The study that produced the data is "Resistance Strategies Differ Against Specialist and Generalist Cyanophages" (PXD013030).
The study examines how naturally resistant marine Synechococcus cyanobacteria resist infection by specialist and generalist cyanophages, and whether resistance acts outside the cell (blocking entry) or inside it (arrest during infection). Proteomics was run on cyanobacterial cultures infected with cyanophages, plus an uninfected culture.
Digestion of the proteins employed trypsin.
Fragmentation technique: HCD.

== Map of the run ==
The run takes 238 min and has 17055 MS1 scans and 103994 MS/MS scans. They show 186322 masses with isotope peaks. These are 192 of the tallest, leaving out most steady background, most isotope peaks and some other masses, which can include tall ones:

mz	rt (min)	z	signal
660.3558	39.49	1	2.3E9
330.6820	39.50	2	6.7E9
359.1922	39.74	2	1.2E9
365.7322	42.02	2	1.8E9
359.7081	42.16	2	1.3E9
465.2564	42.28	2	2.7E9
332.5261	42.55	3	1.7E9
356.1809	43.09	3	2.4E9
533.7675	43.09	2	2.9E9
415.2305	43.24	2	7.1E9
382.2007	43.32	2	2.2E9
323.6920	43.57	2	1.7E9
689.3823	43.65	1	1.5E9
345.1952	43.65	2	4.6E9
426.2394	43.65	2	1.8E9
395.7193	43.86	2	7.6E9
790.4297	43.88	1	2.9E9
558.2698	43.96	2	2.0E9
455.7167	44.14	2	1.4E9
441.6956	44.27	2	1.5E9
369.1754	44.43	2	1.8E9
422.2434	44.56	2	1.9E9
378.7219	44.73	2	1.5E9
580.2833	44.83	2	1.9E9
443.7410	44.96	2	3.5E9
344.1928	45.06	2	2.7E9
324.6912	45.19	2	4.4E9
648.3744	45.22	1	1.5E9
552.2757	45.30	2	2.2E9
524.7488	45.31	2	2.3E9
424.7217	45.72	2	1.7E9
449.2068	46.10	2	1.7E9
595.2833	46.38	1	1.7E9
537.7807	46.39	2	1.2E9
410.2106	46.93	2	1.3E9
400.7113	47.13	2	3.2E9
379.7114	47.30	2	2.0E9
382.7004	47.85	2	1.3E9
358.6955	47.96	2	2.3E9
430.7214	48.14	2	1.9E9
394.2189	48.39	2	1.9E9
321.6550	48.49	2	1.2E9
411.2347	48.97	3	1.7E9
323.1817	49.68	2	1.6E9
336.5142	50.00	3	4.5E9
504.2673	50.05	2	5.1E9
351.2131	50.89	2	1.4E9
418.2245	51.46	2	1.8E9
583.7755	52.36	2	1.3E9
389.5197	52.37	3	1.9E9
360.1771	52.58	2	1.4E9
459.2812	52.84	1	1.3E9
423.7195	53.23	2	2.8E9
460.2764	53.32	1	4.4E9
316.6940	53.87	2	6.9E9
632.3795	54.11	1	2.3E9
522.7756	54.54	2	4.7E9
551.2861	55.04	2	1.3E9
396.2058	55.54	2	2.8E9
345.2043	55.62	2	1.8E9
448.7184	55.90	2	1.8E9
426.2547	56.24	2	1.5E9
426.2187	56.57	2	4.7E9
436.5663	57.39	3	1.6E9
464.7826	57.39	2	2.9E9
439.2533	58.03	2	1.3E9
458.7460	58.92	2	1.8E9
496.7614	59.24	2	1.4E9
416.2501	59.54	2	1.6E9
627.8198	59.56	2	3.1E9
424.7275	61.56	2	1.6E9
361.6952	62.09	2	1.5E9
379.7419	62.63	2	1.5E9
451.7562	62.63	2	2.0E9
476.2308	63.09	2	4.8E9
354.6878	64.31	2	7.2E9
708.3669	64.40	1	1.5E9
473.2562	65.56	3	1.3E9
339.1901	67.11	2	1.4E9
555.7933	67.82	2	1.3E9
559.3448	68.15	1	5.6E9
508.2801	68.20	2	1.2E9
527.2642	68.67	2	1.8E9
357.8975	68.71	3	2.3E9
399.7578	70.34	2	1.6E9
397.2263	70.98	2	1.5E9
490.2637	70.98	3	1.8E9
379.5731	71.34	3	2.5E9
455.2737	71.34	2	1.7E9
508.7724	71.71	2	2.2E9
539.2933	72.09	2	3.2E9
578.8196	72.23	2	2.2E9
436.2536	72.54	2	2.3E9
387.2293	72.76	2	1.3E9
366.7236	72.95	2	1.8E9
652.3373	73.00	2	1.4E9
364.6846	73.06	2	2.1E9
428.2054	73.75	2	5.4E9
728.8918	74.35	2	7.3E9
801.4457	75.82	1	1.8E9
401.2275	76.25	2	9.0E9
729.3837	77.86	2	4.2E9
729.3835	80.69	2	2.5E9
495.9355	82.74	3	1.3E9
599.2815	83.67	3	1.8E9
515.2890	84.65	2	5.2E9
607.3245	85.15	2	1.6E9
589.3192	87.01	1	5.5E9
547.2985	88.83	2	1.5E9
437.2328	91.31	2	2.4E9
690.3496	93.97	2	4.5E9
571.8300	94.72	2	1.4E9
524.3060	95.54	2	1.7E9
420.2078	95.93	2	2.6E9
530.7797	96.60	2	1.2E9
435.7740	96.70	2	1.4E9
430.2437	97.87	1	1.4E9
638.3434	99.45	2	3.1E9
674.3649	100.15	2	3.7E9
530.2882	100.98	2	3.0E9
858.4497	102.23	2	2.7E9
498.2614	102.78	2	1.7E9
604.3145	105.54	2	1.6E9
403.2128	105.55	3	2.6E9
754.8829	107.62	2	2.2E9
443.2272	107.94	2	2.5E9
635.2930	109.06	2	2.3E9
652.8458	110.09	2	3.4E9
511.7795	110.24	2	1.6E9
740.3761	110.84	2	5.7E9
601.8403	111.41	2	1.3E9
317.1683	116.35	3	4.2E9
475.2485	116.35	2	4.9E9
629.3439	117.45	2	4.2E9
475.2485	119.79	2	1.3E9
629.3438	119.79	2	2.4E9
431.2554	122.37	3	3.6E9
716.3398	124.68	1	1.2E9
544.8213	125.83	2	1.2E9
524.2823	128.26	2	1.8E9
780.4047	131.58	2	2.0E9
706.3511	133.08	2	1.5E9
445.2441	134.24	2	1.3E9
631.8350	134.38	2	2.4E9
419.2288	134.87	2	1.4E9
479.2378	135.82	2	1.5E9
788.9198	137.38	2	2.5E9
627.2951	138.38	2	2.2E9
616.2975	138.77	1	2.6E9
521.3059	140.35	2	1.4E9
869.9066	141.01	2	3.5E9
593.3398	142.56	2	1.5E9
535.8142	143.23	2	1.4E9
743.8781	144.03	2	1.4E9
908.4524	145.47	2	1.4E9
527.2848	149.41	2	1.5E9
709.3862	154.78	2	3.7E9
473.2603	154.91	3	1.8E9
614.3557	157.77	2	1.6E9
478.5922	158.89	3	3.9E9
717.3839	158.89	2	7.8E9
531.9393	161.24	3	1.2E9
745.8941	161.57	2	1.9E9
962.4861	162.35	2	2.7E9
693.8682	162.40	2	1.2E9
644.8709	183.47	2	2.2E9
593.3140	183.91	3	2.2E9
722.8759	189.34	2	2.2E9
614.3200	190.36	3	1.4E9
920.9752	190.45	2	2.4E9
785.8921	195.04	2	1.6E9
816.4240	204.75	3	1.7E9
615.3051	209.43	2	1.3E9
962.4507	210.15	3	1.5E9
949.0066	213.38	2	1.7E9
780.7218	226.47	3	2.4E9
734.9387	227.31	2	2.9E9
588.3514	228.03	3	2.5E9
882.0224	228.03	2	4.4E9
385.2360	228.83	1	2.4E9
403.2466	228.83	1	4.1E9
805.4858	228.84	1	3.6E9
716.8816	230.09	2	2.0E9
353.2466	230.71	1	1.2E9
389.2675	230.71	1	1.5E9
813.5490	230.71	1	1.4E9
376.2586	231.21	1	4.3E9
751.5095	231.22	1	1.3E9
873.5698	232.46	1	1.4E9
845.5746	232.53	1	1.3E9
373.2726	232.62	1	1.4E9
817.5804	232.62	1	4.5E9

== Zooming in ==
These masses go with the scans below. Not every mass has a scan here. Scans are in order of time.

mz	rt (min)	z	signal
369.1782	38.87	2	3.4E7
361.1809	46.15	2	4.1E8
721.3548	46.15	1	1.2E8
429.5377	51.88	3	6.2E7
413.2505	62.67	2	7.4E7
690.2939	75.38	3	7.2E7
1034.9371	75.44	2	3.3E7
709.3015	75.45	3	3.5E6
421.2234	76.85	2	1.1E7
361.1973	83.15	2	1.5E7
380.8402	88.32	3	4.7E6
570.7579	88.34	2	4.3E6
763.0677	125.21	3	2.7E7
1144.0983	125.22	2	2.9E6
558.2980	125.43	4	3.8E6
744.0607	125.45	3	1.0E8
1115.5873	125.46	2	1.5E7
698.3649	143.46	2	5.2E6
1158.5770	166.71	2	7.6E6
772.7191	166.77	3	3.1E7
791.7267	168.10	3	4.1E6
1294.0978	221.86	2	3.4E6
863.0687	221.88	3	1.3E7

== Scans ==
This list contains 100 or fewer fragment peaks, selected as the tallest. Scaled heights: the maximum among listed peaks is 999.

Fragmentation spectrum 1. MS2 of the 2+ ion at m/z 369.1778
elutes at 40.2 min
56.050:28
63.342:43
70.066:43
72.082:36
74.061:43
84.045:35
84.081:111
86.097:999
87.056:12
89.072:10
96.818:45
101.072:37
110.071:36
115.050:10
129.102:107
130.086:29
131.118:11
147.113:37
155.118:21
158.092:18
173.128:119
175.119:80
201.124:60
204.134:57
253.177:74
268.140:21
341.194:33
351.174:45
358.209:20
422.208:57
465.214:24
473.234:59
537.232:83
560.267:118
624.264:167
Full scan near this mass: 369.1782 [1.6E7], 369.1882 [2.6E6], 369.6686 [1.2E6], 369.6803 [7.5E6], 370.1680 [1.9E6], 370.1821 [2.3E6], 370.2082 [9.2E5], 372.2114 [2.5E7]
Peak identities: 147.113 is y(1); 204.134 is y(2); 351.174 is y(3); 422.208 is y(4); 537.232 is y(5); 624.264 is y(6); 201.124 is b(2); 129.102 is y(1)-H2O; 130.086 is y(1)-NH3; 358.209 is y(4)-CH4SO; 473.234 is y(5)-CH4SO; 560.267 is y(6)-CH4SO; 173.128 is a(2); 84.081 is imm(K-NH3); 86.097 is imm(L/I)
Call: LSDAM[Oxidation]GK
ID confidence: 99%

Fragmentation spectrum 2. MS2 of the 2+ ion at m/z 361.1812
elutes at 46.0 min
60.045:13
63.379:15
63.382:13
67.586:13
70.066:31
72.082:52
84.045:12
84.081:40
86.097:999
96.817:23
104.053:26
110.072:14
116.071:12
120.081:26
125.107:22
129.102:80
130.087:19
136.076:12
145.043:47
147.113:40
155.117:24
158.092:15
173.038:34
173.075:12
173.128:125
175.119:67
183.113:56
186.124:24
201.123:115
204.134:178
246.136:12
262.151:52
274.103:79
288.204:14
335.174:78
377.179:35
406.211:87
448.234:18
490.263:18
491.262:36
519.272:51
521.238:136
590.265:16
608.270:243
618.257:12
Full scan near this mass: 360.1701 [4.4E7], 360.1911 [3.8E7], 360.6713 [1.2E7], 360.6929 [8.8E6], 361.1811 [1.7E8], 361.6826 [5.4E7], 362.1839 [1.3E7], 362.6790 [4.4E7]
Against scan 1, this peptide measures about 15.99 Da lighter. The peaks in common include that scan's b(2), y(1) and y(2). Shifted by that mass: that scan's y(3) to 335.174, y(4) to 406.211, y(5) to 521.238, y(6) to 608.270.
Peak identities: 147.113 is y(1); 204.134 is y(2); 335.174 is y(3); 406.211 is y(4); 521.238 is y(5); 608.270 is y(6); 201.123 is b(2); 129.102 is y(1)-H2O; 130.087 is y(1)-NH3; 186.124 is y(2)-H2O; 590.265 is y(6)-H2O; 183.113 is b(2)-H2O; 173.128 is a(2); 274.103 is SDA internal; 60.045 is imm(S); 84.081 is imm(K-NH3); 86.097 is imm(L/I); 104.053 is imm(M)
Call: LSDAMGK
ID confidence: 99%

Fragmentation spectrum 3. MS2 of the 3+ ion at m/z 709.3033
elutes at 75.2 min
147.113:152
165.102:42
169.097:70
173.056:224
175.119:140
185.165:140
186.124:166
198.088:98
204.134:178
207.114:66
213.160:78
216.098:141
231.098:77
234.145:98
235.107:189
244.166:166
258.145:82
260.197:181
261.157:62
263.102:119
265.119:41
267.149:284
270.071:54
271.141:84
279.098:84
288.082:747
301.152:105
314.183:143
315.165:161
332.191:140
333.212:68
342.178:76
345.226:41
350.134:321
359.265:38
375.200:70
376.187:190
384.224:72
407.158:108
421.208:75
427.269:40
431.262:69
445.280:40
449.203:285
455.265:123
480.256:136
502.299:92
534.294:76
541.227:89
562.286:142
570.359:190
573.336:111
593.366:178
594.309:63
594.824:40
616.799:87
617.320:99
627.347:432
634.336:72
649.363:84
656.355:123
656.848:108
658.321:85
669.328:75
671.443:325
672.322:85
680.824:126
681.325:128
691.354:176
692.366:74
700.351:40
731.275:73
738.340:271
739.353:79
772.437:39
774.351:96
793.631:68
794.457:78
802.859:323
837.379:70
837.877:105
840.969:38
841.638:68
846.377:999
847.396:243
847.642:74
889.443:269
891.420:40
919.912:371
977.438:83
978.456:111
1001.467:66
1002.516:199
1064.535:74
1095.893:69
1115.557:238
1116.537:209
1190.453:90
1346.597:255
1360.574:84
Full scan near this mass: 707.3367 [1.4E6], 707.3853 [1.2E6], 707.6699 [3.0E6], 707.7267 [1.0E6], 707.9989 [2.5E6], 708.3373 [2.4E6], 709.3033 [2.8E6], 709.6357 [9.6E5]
Peak identities: no assignments
Call: not identified

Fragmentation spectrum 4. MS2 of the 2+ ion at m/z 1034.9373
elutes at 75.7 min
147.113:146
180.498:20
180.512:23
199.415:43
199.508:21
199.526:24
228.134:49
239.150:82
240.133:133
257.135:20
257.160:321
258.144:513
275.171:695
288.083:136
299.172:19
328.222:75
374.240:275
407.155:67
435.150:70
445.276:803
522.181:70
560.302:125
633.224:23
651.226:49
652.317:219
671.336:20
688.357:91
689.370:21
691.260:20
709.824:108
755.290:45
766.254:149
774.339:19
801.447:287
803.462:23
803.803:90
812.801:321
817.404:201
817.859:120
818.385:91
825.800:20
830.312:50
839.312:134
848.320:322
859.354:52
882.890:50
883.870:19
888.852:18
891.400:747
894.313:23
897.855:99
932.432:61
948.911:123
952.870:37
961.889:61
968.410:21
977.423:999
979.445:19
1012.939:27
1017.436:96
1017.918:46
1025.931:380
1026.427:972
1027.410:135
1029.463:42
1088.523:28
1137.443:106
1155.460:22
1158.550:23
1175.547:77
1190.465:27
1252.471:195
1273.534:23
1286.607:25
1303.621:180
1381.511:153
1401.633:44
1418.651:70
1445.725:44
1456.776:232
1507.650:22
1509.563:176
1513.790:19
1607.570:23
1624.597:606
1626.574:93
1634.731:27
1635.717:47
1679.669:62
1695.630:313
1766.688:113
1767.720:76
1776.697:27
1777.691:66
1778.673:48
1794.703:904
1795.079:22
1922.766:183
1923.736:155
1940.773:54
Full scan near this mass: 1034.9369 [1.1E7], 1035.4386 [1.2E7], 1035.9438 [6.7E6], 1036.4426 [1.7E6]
Peak identities: 147.113 is y(1); 275.171 is y(2); 374.240 is y(3); 445.276 is y(4); 560.302 is y(5); 688.357 is y(6); 817.404 is y(7); 932.432 is y(8); 1088.523 is y(9); 1303.621 is y(11); 652.317 is y(11) 2+; 1418.651 is y(12); 709.824 is y(12) 2+; 1634.731 is y(14); 817.859 is y(14) 2+; 891.400 is y(15) 2+; 948.911 is y(16) 2+; 977.423 is y(17) 2+; 288.083 is b(3); 435.150 is b(4); 522.181 is b(5); 651.226 is b(6); 766.254 is b(7); 894.313 is b(8); 1137.443 is b(10); 1252.471 is b(11); 1381.511 is b(12); 691.260 is b(12) 2+; 1509.563 is b(13); 755.290 is b(13) 2+; 1624.597 is b(14); 812.801 is b(14) 2+; 1695.630 is b(15); 848.320 is b(15) 2+; 1794.703 is b(16); 897.855 is b(16) 2+; 1922.766 is b(17); 961.889 is b(17) 2+; 257.160 is y(2)-H2O; 258.144 is y(2)-NH3; 671.336 is y(6)-NH3; 1286.607 is y(11)-NH3; 1401.633 is y(12)-NH3; 882.890 is y(15)-NH3 2+; 968.410 is y(17)-H2O 2+; 1607.570 is b(14)-NH3; 803.803 is b(14)-H2O 2+; 839.312 is b(15)-H2O 2+; 1776.697 is b(16)-H2O; 1777.691 is b(16)-NH3; 888.852 is b(16)-H2O 2+; 952.870 is b(17)-H2O 2+; 407.155 is a(4); 1025.931 is parent-H2O 2+; 1026.427 is parent-NH3 2+; 228.134 is VQ internal; 299.172 is AVQ internal
Call: DGDFSEDQSRDEQDAVQK
ID confidence: 99%

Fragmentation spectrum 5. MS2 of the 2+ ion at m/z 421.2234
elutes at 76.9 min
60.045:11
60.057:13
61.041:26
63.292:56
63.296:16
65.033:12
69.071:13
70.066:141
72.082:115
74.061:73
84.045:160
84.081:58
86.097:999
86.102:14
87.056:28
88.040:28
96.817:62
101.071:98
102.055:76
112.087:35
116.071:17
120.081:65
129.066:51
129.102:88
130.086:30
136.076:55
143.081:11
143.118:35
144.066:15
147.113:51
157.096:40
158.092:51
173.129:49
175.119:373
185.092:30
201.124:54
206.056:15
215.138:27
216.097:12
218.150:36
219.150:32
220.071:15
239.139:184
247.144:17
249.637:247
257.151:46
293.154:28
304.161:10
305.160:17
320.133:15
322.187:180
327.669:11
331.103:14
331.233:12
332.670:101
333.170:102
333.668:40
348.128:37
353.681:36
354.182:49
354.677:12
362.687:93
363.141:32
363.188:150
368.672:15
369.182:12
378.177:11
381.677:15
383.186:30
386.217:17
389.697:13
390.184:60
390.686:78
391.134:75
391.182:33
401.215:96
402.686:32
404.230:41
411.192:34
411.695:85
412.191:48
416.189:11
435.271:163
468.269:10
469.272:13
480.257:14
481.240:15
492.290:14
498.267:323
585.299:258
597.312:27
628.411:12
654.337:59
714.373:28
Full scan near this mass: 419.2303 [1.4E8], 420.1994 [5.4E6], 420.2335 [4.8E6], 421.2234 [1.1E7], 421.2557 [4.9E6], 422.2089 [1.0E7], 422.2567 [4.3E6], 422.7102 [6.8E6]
Peak identities: 175.119 is y(1); 304.161 is y(2); 401.215 is y(3); 498.267 is y(4); 249.637 is y(4) 2+; 585.299 is y(5); 293.154 is y(5) 2+; 144.066 is b(1); 257.151 is b(2); 158.092 is y(1)-NH3; 480.257 is y(4)-H2O; 481.240 is y(4)-NH3; 239.139 is b(2)-H2O; 116.071 is a(1); 157.096 is SP-CO internal; 173.129 is IS-CO internal; 185.092 is SP internal; 201.124 is IS internal; 60.045 is imm(S); 70.066 is imm(P); 74.061 is imm(T); 84.045 is imm(E-H2O); 86.097 is imm(L/I); 102.055 is imm(E); 112.087 is imm(R-NH3)
Call: [Acetyl]-TISPPER
ID confidence: 99%

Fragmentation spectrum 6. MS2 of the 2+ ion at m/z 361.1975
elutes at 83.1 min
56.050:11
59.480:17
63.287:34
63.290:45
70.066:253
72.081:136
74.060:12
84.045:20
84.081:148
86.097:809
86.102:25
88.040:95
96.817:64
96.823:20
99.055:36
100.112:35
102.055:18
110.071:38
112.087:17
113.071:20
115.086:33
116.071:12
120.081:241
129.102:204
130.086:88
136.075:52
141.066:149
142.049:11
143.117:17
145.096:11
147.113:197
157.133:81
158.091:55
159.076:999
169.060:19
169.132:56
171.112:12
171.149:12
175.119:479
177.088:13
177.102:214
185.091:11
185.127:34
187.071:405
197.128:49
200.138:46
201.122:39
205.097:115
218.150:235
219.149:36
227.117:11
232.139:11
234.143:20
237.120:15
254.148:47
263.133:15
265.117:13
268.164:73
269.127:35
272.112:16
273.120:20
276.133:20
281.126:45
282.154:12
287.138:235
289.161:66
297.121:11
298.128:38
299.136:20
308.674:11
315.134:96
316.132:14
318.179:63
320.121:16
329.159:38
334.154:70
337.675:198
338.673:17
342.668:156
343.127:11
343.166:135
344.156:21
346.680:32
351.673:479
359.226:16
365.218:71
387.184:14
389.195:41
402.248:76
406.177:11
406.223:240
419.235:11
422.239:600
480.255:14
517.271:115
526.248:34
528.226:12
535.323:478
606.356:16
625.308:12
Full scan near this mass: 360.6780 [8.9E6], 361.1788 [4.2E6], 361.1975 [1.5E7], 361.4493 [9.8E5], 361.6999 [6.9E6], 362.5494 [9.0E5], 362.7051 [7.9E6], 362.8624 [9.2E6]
Peak identities: 147.113 is y(1); 218.150 is y(2); 365.218 is y(3); 422.239 is y(4); 535.323 is y(5); 268.164 is y(5) 2+; 606.356 is y(6); 187.071 is b(2); 129.102 is y(1)-H2O; 130.086 is y(1)-NH3; 200.138 is y(2)-H2O; 201.122 is y(2)-NH3; 169.060 is b(2)-H2O; 88.040 is a(1); 159.076 is a(2); 143.117 is LG-CO internal; 157.133 is AL-CO internal; 171.112 is LG internal; 177.102 is GF-CO internal; 185.127 is AL internal; 205.097 is GF internal; 276.133 is GFA internal; 318.179 is LGF internal; 84.081 is imm(K-NH3); 86.097 is imm(L/I); 120.081 is imm(F)
Call: DALGFAK
ID confidence: 99%

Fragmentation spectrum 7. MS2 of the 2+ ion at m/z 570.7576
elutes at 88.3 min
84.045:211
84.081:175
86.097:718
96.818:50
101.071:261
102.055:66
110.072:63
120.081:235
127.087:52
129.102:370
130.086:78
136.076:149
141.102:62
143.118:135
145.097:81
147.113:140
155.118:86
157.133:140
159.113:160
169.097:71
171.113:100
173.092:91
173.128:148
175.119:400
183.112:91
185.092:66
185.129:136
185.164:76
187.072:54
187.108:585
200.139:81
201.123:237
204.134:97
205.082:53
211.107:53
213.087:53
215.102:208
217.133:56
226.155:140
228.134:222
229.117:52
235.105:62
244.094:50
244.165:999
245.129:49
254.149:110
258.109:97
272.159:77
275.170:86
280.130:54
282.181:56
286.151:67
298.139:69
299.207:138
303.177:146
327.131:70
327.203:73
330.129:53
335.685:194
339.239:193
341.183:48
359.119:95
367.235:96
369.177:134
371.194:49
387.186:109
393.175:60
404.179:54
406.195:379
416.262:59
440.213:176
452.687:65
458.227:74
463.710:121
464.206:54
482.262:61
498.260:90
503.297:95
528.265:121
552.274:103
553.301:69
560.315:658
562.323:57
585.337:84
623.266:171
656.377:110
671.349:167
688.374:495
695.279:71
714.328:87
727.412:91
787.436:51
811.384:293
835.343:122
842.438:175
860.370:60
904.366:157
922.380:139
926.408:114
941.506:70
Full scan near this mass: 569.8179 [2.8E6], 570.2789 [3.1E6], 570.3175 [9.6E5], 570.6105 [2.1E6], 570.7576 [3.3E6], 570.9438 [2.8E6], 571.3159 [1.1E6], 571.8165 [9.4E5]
Peak identities: 175.119 is y(1); 498.260 is y(3); 714.328 is y(5); 811.384 is y(6); 406.195 is y(6) 2+; 926.408 is y(7); 463.710 is y(7) 2+; 215.102 is b(2); 330.129 is b(3); 298.139 is y(4)-H2O 2+; 187.108 is a(2); 110.072 is imm(H)
Call: DVDPTDWHR
ID confidence: 98%
Probably co-isolated: LSVDAAAAQAPK, charge 2, m/z 571.31; its peaks: 147.113 is y(1); 201.123 is b(2); 244.165 is y(2); 585.337 is y(6); 656.377 is y(7); 727.412 is y(8); 842.438 is y(9); 941.506 is y(10)

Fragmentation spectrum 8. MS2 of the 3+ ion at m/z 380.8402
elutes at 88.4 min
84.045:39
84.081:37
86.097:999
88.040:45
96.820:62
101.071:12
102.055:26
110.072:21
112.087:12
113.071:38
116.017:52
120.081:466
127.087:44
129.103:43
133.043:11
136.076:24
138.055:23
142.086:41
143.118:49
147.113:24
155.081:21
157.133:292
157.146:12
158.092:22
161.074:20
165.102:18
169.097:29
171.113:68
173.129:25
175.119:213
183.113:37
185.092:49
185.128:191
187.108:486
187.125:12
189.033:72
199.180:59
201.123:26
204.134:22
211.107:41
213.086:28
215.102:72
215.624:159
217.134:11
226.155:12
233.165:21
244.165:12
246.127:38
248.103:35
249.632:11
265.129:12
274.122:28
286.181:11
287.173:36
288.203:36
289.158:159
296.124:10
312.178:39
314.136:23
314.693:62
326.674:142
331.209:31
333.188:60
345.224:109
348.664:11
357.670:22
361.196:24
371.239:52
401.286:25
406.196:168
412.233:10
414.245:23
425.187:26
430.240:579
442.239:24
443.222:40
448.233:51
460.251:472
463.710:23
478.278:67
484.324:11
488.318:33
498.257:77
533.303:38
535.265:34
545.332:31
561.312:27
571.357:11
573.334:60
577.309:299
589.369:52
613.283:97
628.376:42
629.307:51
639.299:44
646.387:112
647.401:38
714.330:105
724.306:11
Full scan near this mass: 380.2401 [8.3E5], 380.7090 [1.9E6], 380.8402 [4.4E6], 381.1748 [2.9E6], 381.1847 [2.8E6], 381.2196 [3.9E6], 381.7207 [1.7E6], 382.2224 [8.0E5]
Same neutral mass as scan 7, in a different charge state and at about the same time. The peaks in common include that scan's b(2), y(1), y(3), y(5), y(6) 2+ and y(7) 2+.
Peak identities: 175.119 is y(1); 312.178 is y(2); 498.257 is y(3); 249.632 is y(3) 2+; 613.283 is y(4); 714.330 is y(5); 357.670 is y(5) 2+; 406.196 is y(6) 2+; 463.710 is y(7) 2+; 215.102 is b(2); 158.092 is y(1)-NH3; 348.664 is y(5)-H2O 2+; 88.040 is a(1); 187.108 is a(2); 110.072 is imm(H); 112.087 is imm(R-NH3)
Call: DVDPTDWHR
ID confidence: 99%

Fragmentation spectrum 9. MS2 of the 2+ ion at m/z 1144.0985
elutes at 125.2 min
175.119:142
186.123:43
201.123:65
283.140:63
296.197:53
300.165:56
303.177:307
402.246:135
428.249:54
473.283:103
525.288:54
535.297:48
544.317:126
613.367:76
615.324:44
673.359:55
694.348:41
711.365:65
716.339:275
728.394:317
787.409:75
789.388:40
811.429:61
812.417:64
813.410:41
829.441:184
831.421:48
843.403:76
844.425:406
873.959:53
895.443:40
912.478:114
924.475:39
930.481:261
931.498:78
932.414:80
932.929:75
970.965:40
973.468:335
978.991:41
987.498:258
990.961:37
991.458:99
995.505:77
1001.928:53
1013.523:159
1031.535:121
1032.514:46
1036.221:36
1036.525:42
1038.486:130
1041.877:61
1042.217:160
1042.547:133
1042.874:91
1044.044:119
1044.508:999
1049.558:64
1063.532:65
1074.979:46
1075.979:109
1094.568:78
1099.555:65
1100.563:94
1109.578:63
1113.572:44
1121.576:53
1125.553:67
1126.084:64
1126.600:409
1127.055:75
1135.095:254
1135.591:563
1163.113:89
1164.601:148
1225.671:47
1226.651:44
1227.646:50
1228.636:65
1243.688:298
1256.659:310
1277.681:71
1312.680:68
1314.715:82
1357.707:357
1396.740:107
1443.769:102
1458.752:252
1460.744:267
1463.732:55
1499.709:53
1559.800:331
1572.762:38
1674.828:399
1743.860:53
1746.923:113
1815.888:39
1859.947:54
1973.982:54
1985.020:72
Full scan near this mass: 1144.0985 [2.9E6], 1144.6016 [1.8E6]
Peak identities: 175.119 is y(1); 303.177 is y(3); 402.246 is y(4); 473.283 is y(5); 544.317 is y(6); 673.359 is y(7); 787.409 is y(8); 844.425 is y(9); 973.468 is y(10); 1044.508 is y(11); 1256.659 is y(13); 1357.707 is y(14); 1458.752 is y(15); 1559.800 is y(16); 1674.828 is y(17); 1859.947 is y(18); 1973.982 is y(19); 987.498 is y(19) 2+; 1044.044 is y(20) 2+; 1094.568 is y(21) 2+; 201.123 is b(2); 428.249 is b(4); 613.367 is b(5); 728.394 is b(6); 829.441 is b(7); 930.481 is b(8); 1031.535 is b(9); 1243.688 is b(11); 1314.715 is b(12); 1443.769 is b(13); 1743.860 is b(16); 1985.020 is b(19); 1125.553 is y(12)-H2O; 978.991 is y(19)-NH3 2+; 296.197 is b(3)-H2O; 711.365 is b(6)-NH3; 811.429 is b(7)-H2O; 812.417 is b(7)-NH3; 912.478 is b(8)-H2O; 1013.523 is b(9)-H2O; 1126.600 is b(10)-H2O; 1225.671 is b(11)-H2O; 1226.651 is b(11)-NH3; 1135.095 is parent-H2O 2+; 1135.591 is parent-NH3 2+; 300.165 is NK[Carbamidomethyl] internal; 1227.646 is b(11)-NH3 13C
Call: VTINK[Carbamidomethyl]DTTTIVAEGNEAAVGAR
ID confidence: 90%

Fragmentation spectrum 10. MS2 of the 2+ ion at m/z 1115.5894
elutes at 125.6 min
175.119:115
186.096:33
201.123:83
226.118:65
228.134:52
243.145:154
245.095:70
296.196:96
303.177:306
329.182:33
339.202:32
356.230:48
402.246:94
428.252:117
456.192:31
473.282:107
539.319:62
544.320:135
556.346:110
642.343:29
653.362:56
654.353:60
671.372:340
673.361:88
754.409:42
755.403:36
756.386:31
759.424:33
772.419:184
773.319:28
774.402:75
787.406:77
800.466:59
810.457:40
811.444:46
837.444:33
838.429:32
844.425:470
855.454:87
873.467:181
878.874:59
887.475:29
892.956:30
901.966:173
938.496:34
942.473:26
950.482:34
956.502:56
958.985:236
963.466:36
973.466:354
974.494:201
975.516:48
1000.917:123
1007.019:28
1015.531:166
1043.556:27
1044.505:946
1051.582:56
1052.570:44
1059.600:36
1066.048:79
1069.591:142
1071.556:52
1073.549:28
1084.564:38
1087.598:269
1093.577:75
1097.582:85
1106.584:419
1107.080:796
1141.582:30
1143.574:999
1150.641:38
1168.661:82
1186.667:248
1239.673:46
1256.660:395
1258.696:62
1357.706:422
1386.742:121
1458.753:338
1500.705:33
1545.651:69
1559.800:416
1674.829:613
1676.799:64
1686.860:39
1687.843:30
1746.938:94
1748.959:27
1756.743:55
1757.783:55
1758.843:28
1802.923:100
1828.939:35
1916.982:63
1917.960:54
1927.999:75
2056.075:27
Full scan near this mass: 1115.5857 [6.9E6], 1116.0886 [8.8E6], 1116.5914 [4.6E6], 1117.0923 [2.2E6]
Compared with scan 9, this peptide measures about 57.02 Da lighter. The peaks in common include scan 9's y(9), y(10), y(11), y(13), y(14), y(15), y(16) and y(17). Moved by the same mass: that scan's b(5) to 556.346, b(6) to 671.372, b(7) to 772.419, b(8) to 873.467, b(11) to 1186.667.
Peak identities: 175.119 is y(1); 303.177 is y(3); 402.246 is y(4); 473.282 is y(5); 544.320 is y(6); 673.361 is y(7); 787.406 is y(8); 844.425 is y(9); 973.466 is y(10); 1044.505 is y(11); 1143.574 is y(12); 1256.660 is y(13); 1357.706 is y(14); 1458.753 is y(15); 1559.800 is y(16); 1674.829 is y(17); 1802.923 is y(18); 901.966 is y(18) 2+; 1916.982 is y(19); 958.985 is y(19) 2+; 1015.531 is y(20) 2+; 1066.048 is y(21) 2+; 201.123 is b(2); 428.252 is b(4); 556.346 is b(5); 671.372 is b(6); 772.419 is b(7); 873.467 is b(8); 1087.598 is b(10); 1186.667 is b(11); 1386.742 is b(13); 1686.860 is b(16); 1828.939 is b(18); 1927.999 is b(19); 892.956 is y(18)-H2O 2+; 950.482 is y(19)-NH3 2+; 1007.019 is y(20)-NH3 2+; 296.196 is b(3)-H2O; 539.319 is b(5)-NH3; 653.362 is b(6)-H2O; 754.409 is b(7)-H2O; 855.454 is b(8)-H2O; 956.502 is b(9)-H2O; 1069.591 is b(10)-H2O; 1168.661 is b(11)-H2O; 1059.600 is a(10); 1106.584 is parent-H2O 2+; 1107.080 is parent-NH3 2+; 228.134 is IN internal; 243.145 is NK internal; 329.182 is TIN internal; 356.230 is INK internal
Call: VTINKDTTTIVAEGNEAAVGAR
ID confidence: 99%

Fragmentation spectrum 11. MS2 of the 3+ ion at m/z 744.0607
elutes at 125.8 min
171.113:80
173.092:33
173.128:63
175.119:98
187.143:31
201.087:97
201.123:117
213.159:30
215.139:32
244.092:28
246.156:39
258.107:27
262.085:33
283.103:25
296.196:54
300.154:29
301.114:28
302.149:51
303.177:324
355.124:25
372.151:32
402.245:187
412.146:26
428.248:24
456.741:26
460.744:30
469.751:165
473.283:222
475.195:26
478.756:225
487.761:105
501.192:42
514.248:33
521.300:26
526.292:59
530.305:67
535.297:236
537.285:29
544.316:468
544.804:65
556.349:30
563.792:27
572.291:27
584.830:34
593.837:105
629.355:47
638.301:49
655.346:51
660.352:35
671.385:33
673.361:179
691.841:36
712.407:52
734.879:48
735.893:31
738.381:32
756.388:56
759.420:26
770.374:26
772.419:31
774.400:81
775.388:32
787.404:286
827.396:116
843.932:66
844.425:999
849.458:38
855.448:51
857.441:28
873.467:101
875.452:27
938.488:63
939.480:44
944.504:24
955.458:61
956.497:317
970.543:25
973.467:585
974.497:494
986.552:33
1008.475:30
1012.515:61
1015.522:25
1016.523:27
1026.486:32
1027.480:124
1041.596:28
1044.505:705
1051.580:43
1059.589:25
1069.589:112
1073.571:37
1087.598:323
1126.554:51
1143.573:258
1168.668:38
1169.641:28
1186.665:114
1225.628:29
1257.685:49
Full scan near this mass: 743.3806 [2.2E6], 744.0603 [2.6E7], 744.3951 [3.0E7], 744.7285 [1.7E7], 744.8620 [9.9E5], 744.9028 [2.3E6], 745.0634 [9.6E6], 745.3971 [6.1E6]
Same neutral mass as scan 10, in a different charge state and at about the same time. Recurring here: that scan's y(6), y(7), y(8), y(9), y(10), y(11), y(12) and y(20) 2+.
Peak identities: 175.119 is y(1); 246.156 is y(2); 303.177 is y(3); 402.245 is y(4); 473.283 is y(5); 544.316 is y(6); 673.361 is y(7); 787.404 is y(8); 844.425 is y(9); 973.467 is y(10); 1044.505 is y(11); 1143.573 is y(12); 572.291 is y(12) 2+; 1015.522 is y(20) 2+; 201.123 is b(2); 428.248 is b(4); 556.349 is b(5); 772.419 is b(7); 873.467 is b(8); 487.761 is b(9) 2+; 1087.598 is b(10); 1186.665 is b(11); 593.837 is b(11) 2+; 629.355 is b(12) 2+; 843.932 is b(16) 2+; 655.346 is y(7)-H2O; 770.374 is y(8)-NH3; 827.396 is y(9)-NH3; 955.458 is y(10)-H2O; 1026.486 is y(11)-H2O; 1027.480 is y(11)-NH3; 514.248 is y(11)-NH3 2+; 1126.554 is y(12)-NH3; 296.196 is b(3)-H2O; 855.448 is b(8)-H2O; 956.497 is b(9)-H2O; 478.756 is b(9)-H2O 2+; 1069.589 is b(10)-H2O; 535.297 is b(10)-H2O 2+; 1169.641 is b(11)-NH3; 584.830 is b(11)-H2O 2+; 173.128 is a(2); 738.381 is parent-NH3 3+; 171.113 is VA internal; 173.092 is AE-CO internal; 187.143 is TI-CO internal; 201.087 is AE internal; 213.159 is IV internal; 215.139 is TI internal; 244.092 is NE internal; 258.107 is AEG internal; 283.103 is EGN-H2O internal; 300.154 is VAE internal; 301.114 is EGN internal; 372.151 is AEGN internal
Call: VTINKDTTTIVAEGNEAAVGAR
ID confidence: 99%
Probably co-isolated: NM[Oxidation]NVYGGVVFSQR, charge 2, m/z 743.86; its peaks: 262.085 is b(2); 475.195 is b(4); 849.458 is y(8); 1012.515 is y(9); 1225.628 is y(11)

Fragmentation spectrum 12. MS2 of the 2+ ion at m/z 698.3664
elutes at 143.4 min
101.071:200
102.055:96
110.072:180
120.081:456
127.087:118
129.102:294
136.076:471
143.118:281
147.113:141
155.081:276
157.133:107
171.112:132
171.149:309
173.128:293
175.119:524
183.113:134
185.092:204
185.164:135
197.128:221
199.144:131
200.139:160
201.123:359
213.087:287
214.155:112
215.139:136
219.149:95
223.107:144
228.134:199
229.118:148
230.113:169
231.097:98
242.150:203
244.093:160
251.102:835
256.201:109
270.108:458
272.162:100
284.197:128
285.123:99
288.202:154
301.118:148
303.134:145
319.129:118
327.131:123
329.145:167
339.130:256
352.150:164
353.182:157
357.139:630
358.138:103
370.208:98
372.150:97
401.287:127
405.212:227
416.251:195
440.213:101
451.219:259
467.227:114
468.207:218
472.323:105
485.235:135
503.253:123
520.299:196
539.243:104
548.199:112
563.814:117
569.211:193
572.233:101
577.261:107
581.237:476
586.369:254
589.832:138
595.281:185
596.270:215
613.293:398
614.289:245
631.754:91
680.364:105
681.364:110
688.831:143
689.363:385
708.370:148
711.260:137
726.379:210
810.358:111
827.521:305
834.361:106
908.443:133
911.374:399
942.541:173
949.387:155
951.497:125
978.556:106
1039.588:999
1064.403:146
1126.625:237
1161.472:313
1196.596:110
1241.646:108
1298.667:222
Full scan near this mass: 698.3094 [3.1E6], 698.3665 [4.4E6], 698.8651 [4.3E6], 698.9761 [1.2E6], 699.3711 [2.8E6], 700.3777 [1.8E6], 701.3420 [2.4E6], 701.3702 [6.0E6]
Peak identities: 175.119 is y(1); 288.202 is y(2); 401.287 is y(3); 472.323 is y(4); 586.369 is y(5); 942.541 is y(8); 1039.588 is y(9); 520.299 is y(9) 2+; 1126.625 is y(10); 563.814 is y(10) 2+; 1241.646 is y(11); 1298.667 is y(12); 155.081 is b(2); 270.108 is b(3); 357.139 is b(4); 810.358 is b(8); 339.130 is b(4)-H2O; 127.087 is a(2); 329.145 is a(4); 689.363 is parent-H2O 2+; 101.071 is imm(Q)
Call: PGDSPDQLNALIR
ID confidence: 99%

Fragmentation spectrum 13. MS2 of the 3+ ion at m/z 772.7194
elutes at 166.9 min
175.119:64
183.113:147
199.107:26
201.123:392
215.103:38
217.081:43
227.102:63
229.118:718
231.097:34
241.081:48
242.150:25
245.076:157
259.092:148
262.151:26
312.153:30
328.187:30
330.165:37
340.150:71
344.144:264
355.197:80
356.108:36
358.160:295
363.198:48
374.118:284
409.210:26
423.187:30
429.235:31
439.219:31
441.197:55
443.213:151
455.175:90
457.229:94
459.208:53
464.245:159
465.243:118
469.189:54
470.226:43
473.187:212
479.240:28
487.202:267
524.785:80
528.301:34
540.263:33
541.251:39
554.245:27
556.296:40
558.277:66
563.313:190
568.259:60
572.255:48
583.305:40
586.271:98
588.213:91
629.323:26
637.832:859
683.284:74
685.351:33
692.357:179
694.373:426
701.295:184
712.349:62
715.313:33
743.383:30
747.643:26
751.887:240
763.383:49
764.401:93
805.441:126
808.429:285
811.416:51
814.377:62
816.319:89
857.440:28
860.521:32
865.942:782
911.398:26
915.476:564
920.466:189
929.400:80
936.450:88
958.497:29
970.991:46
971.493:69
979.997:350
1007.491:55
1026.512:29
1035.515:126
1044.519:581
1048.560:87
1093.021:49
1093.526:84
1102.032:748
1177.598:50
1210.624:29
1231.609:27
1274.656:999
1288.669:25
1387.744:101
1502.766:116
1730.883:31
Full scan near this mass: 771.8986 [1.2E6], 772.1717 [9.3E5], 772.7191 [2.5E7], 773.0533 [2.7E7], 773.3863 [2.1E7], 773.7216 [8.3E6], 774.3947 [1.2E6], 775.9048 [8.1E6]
Peak identities: 175.119 is y(1); 262.151 is y(2); 363.198 is y(3); 464.245 is y(4); 563.313 is y(5); 692.357 is y(6); 805.441 is y(7); 920.466 is y(8); 1048.560 is y(9); 524.785 is y(9) 2+; 1177.598 is y(10); 1274.656 is y(11); 637.832 is y(11) 2+; 1387.744 is y(12); 694.373 is y(12) 2+; 1502.766 is y(13); 751.887 is y(13) 2+; 808.429 is y(14) 2+; 1730.883 is y(15); 865.942 is y(15) 2+; 915.476 is y(16) 2+; 979.997 is y(17) 2+; 1044.519 is y(18) 2+; 1102.032 is y(19) 2+; 229.118 is b(2); 358.160 is b(3); 487.202 is b(4); 586.271 is b(5); 701.295 is b(6); 814.377 is b(7); 929.400 is b(8); 629.323 is y(11)-NH3 2+; 970.991 is y(17)-H2O 2+; 971.493 is y(17)-NH3 2+; 1035.515 is y(18)-H2O 2+; 1093.021 is y(19)-H2O 2+; 1093.526 is y(19)-NH3 2+; 340.150 is b(3)-H2O; 469.189 is b(4)-H2O; 568.259 is b(5)-H2O; 683.284 is b(6)-H2O; 911.398 is b(8)-H2O; 201.123 is a(2); 330.165 is a(3); 459.208 is a(4); 558.277 is a(5); 199.107 is PE-CO internal; 215.103 is VD internal; 217.081 is DE-CO internal; 227.102 is PE internal; 231.097 is EE-CO internal; 241.081 is EE-H2O internal; 245.076 is DE internal; 259.092 is EE internal; 328.187 is VDI internal; 344.144 is EVD internal; 355.197 is PEK internal; 356.108 is DEE-H2O internal; 374.118 is DEE internal; 443.213 is VDID internal; 457.229 is EVDI internal; 470.226 is PEKD internal; 473.187 is DEEV internal; 583.305 is PEKDL internal; 712.349 is PEKDLE internal
Call: IDEEVDIDIPEKDLEVTTSR
ID confidence: 99%

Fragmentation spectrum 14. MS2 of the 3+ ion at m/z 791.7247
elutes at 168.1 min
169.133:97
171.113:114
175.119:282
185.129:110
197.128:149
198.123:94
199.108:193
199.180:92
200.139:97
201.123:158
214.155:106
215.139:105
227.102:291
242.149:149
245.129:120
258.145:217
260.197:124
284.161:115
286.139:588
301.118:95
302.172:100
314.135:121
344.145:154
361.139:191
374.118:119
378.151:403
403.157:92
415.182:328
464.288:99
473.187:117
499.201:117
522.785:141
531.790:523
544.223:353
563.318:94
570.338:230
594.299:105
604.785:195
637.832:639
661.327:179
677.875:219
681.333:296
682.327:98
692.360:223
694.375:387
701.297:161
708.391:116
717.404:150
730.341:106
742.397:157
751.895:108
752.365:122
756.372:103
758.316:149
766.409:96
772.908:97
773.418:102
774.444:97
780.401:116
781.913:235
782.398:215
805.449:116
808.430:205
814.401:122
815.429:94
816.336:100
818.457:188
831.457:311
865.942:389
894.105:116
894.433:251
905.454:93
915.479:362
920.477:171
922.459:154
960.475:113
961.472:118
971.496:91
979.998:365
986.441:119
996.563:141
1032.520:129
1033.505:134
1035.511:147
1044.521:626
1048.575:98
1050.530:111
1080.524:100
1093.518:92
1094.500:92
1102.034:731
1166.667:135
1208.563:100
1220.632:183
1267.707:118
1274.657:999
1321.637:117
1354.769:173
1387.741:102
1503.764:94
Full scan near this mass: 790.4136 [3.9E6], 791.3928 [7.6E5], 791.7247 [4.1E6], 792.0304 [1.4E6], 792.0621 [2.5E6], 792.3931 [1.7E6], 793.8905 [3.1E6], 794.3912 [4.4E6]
Relative to scan 13, the neutral mass is about 57.02 Da heavier. Recurring here: scan 13's y(12) 2+, y(13) 2+, y(14) 2+, y(15) 2+, y(16) 2+, y(17) 2+, y(18) 2+ and y(19) 2+. Moved by the same mass: that scan's b(2) to 286.139, b(3) to 415.182, b(4) to 544.223, b(6) to 758.316.
Peak identities: 175.119 is y(1); 563.318 is y(5); 692.360 is y(6); 805.449 is y(7); 920.477 is y(8); 1048.575 is y(9); 1274.657 is y(11); 637.832 is y(11) 2+; 1387.741 is y(12); 694.375 is y(12) 2+; 751.895 is y(13) 2+; 808.430 is y(14) 2+; 865.942 is y(15) 2+; 915.479 is y(16) 2+; 979.998 is y(17) 2+; 1044.521 is y(18) 2+; 1102.034 is y(19) 2+; 171.113 is b(1); 286.139 is b(2); 415.182 is b(3); 544.223 is b(4); 758.316 is b(6); 986.441 is b(8); 971.496 is y(17)-NH3 2+; 1035.511 is y(18)-H2O 2+; 1093.518 is y(19)-NH3 2+; 258.145 is a(2); 199.108 is PE-CO internal; 201.123 is VT internal; 227.102 is PE internal; 284.161 is VTT-H2O internal; 302.172 is VTT internal; 344.145 is EVD internal; 374.118 is DEE internal; 473.187 is DEEV internal
Call: [Carbamidomethyl]-IDEEVDIDIPEKDLEVTTSR
ID confidence: 85%
Not ruled out: none of these (15%)

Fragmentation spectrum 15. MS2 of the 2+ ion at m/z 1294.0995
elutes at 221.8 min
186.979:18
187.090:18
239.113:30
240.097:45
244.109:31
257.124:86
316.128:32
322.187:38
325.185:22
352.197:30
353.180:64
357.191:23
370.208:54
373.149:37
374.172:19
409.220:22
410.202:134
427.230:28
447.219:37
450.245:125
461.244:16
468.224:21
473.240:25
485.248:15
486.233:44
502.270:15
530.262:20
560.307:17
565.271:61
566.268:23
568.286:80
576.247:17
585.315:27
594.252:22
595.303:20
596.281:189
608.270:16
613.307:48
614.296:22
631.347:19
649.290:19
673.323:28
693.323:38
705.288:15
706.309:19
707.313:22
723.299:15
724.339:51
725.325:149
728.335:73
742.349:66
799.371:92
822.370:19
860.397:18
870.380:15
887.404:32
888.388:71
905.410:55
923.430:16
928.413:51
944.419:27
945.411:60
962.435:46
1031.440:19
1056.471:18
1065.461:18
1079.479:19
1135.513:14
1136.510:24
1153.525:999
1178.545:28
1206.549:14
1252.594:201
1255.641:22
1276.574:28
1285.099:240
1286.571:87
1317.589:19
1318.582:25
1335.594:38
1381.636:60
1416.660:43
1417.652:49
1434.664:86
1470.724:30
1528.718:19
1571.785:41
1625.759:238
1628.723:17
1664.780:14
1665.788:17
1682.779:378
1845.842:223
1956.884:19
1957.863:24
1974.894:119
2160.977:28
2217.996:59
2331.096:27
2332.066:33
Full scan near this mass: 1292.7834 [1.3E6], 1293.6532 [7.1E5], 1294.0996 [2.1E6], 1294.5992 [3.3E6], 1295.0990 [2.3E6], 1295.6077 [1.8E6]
Peak identities: 322.187 is y(2); 450.245 is y(3); 565.271 is y(4); 728.335 is y(5); 799.371 is y(6); 928.413 is y(7); 1056.471 is y(8); 1153.525 is y(9); 1252.594 is y(10); 1381.636 is y(11); 1625.759 is y(13); 1682.779 is y(14); 1845.842 is y(15); 923.430 is y(15) 2+; 1974.894 is y(16); 2160.977 is y(17); 2217.996 is y(18); 257.124 is b(2); 370.208 is b(3); 427.230 is b(4); 613.307 is b(5); 742.349 is b(6); 905.410 is b(7); 962.435 is b(8); 1206.549 is b(10); 1335.594 is b(11); 1434.664 is b(12); 1135.513 is y(9)-H2O; 1664.780 is y(14)-H2O; 1956.884 is y(16)-H2O; 1957.863 is y(16)-NH3; 239.113 is b(2)-H2O; 240.097 is b(2)-NH3; 352.197 is b(3)-H2O; 353.180 is b(3)-NH3; 409.220 is b(4)-H2O; 410.202 is b(4)-NH3; 595.303 is b(5)-H2O; 596.281 is b(5)-NH3; 724.339 is b(6)-H2O; 725.325 is b(6)-NH3; 887.404 is b(7)-H2O; 888.388 is b(7)-NH3; 944.419 is b(8)-H2O; 945.411 is b(8)-NH3; 1317.589 is b(11)-H2O; 1318.582 is b(11)-NH3; 1416.660 is b(12)-H2O; 1417.652 is b(12)-NH3; 585.315 is a(5); 1285.099 is parent-H2O 2+; 244.109 is GW internal; 316.128 is WE internal; 325.185 is VPQ internal; 357.191 is LGW internal; 373.149 is GWE internal; 374.172 is PFE internal; 473.240 is PFEV internal; 485.248 is QLGW internal; 486.233 is LGWE internal; 1665.788 is y(14)-H2O 13C
Call: QQLGWEYGPFEVPQEAYDQFR
ID confidence: 99%

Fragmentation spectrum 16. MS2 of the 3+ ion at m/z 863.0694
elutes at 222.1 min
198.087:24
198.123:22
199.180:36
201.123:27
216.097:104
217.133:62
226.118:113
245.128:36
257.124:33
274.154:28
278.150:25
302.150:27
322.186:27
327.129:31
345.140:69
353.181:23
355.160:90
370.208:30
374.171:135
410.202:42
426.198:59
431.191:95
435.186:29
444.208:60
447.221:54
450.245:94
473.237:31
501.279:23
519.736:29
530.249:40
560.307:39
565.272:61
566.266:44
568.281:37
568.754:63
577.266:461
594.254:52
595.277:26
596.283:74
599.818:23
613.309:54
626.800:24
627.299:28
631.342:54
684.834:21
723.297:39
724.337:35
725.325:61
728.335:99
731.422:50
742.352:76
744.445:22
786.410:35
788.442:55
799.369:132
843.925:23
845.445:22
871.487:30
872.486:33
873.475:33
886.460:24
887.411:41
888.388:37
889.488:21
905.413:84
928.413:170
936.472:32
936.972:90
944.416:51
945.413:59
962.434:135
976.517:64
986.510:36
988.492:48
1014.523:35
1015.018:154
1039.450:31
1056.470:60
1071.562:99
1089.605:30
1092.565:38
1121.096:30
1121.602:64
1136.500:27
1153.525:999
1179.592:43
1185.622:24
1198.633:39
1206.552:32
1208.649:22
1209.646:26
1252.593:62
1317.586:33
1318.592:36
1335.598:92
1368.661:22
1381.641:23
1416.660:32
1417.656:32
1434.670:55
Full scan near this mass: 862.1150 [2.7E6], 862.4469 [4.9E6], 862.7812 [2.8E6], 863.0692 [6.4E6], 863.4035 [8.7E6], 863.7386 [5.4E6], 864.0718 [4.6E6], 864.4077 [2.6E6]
The same neutral mass as scan 15, at another charge and at about the same time. Recurring here: scan 15's y(4), y(5), y(6), y(7), y(8), y(9), y(10) and y(11).
Peak identities: 322.186 is y(2); 450.245 is y(3); 565.272 is y(4); 728.335 is y(5); 799.369 is y(6); 928.413 is y(7); 1056.470 is y(8); 1153.525 is y(9); 577.266 is y(9) 2+; 1252.593 is y(10); 626.800 is y(10) 2+; 1381.641 is y(11); 257.124 is b(2); 370.208 is b(3); 613.309 is b(5); 742.352 is b(6); 905.413 is b(7); 962.434 is b(8); 1206.552 is b(10); 1335.598 is b(11); 1434.670 is b(12); 1039.450 is y(8)-NH3; 519.736 is y(8)-H2O 2+; 1136.500 is y(9)-NH3; 568.754 is y(9)-NH3 2+; 353.181 is b(3)-NH3; 410.202 is b(4)-NH3; 596.283 is b(5)-NH3; 724.337 is b(6)-H2O; 725.325 is b(6)-NH3; 887.411 is b(7)-H2O; 888.388 is b(7)-NH3; 944.416 is b(8)-H2O; 945.413 is b(8)-NH3; 1317.586 is b(11)-H2O; 1416.660 is b(12)-H2O; 198.123 is PQ-CO internal; 217.133 is PF-CO internal; 226.118 is PQ internal; 245.128 is PF internal; 302.150 is GPF internal; 355.160 is PQE internal; 374.171 is PFE internal; 426.198 is PQEA internal; 431.191 is GPFE internal; 473.237 is PFEV internal; 627.299 is y(10) 2+ 13C; 1318.592 is b(11)-H2O 13C; 1417.656 is b(12)-H2O 13C
Call: QQLGWEYGPFEVPQEAYDQFR
ID confidence: 99%

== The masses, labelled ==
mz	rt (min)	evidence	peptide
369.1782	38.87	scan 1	LSDAM[Oxidation]GK
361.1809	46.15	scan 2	LSDAMGK
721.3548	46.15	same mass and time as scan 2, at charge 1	LSDAMGK
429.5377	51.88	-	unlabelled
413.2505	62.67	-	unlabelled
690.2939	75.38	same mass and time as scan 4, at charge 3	DGDFSEDQSRDEQDAVQK
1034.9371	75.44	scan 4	DGDFSEDQSRDEQDAVQK
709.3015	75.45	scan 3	unlabelled
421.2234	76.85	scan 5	[Acetyl]-TISPPER
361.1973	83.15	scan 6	DALGFAK
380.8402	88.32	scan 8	DVDPTDWHR
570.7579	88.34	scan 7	DVDPTDWHR
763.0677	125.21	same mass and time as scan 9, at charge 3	VTINK[Carbamidomethyl]DTTTIVAEGNEAAVGAR
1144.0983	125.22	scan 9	VTINK[Carbamidomethyl]DTTTIVAEGNEAAVGAR
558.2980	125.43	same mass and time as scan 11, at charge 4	VTINKDTTTIVAEGNEAAVGAR
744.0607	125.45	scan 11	VTINKDTTTIVAEGNEAAVGAR
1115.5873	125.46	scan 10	VTINKDTTTIVAEGNEAAVGAR
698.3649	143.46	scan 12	PGDSPDQLNALIR
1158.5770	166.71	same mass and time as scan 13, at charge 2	IDEEVDIDIPEKDLEVTTSR
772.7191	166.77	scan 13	IDEEVDIDIPEKDLEVTTSR
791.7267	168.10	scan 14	[Carbamidomethyl]-IDEEVDIDIPEKDLEVTTSR
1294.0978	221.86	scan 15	QQLGWEYGPFEVPQEAYDQFR
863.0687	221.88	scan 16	QQLGWEYGPFEVPQEAYDQFR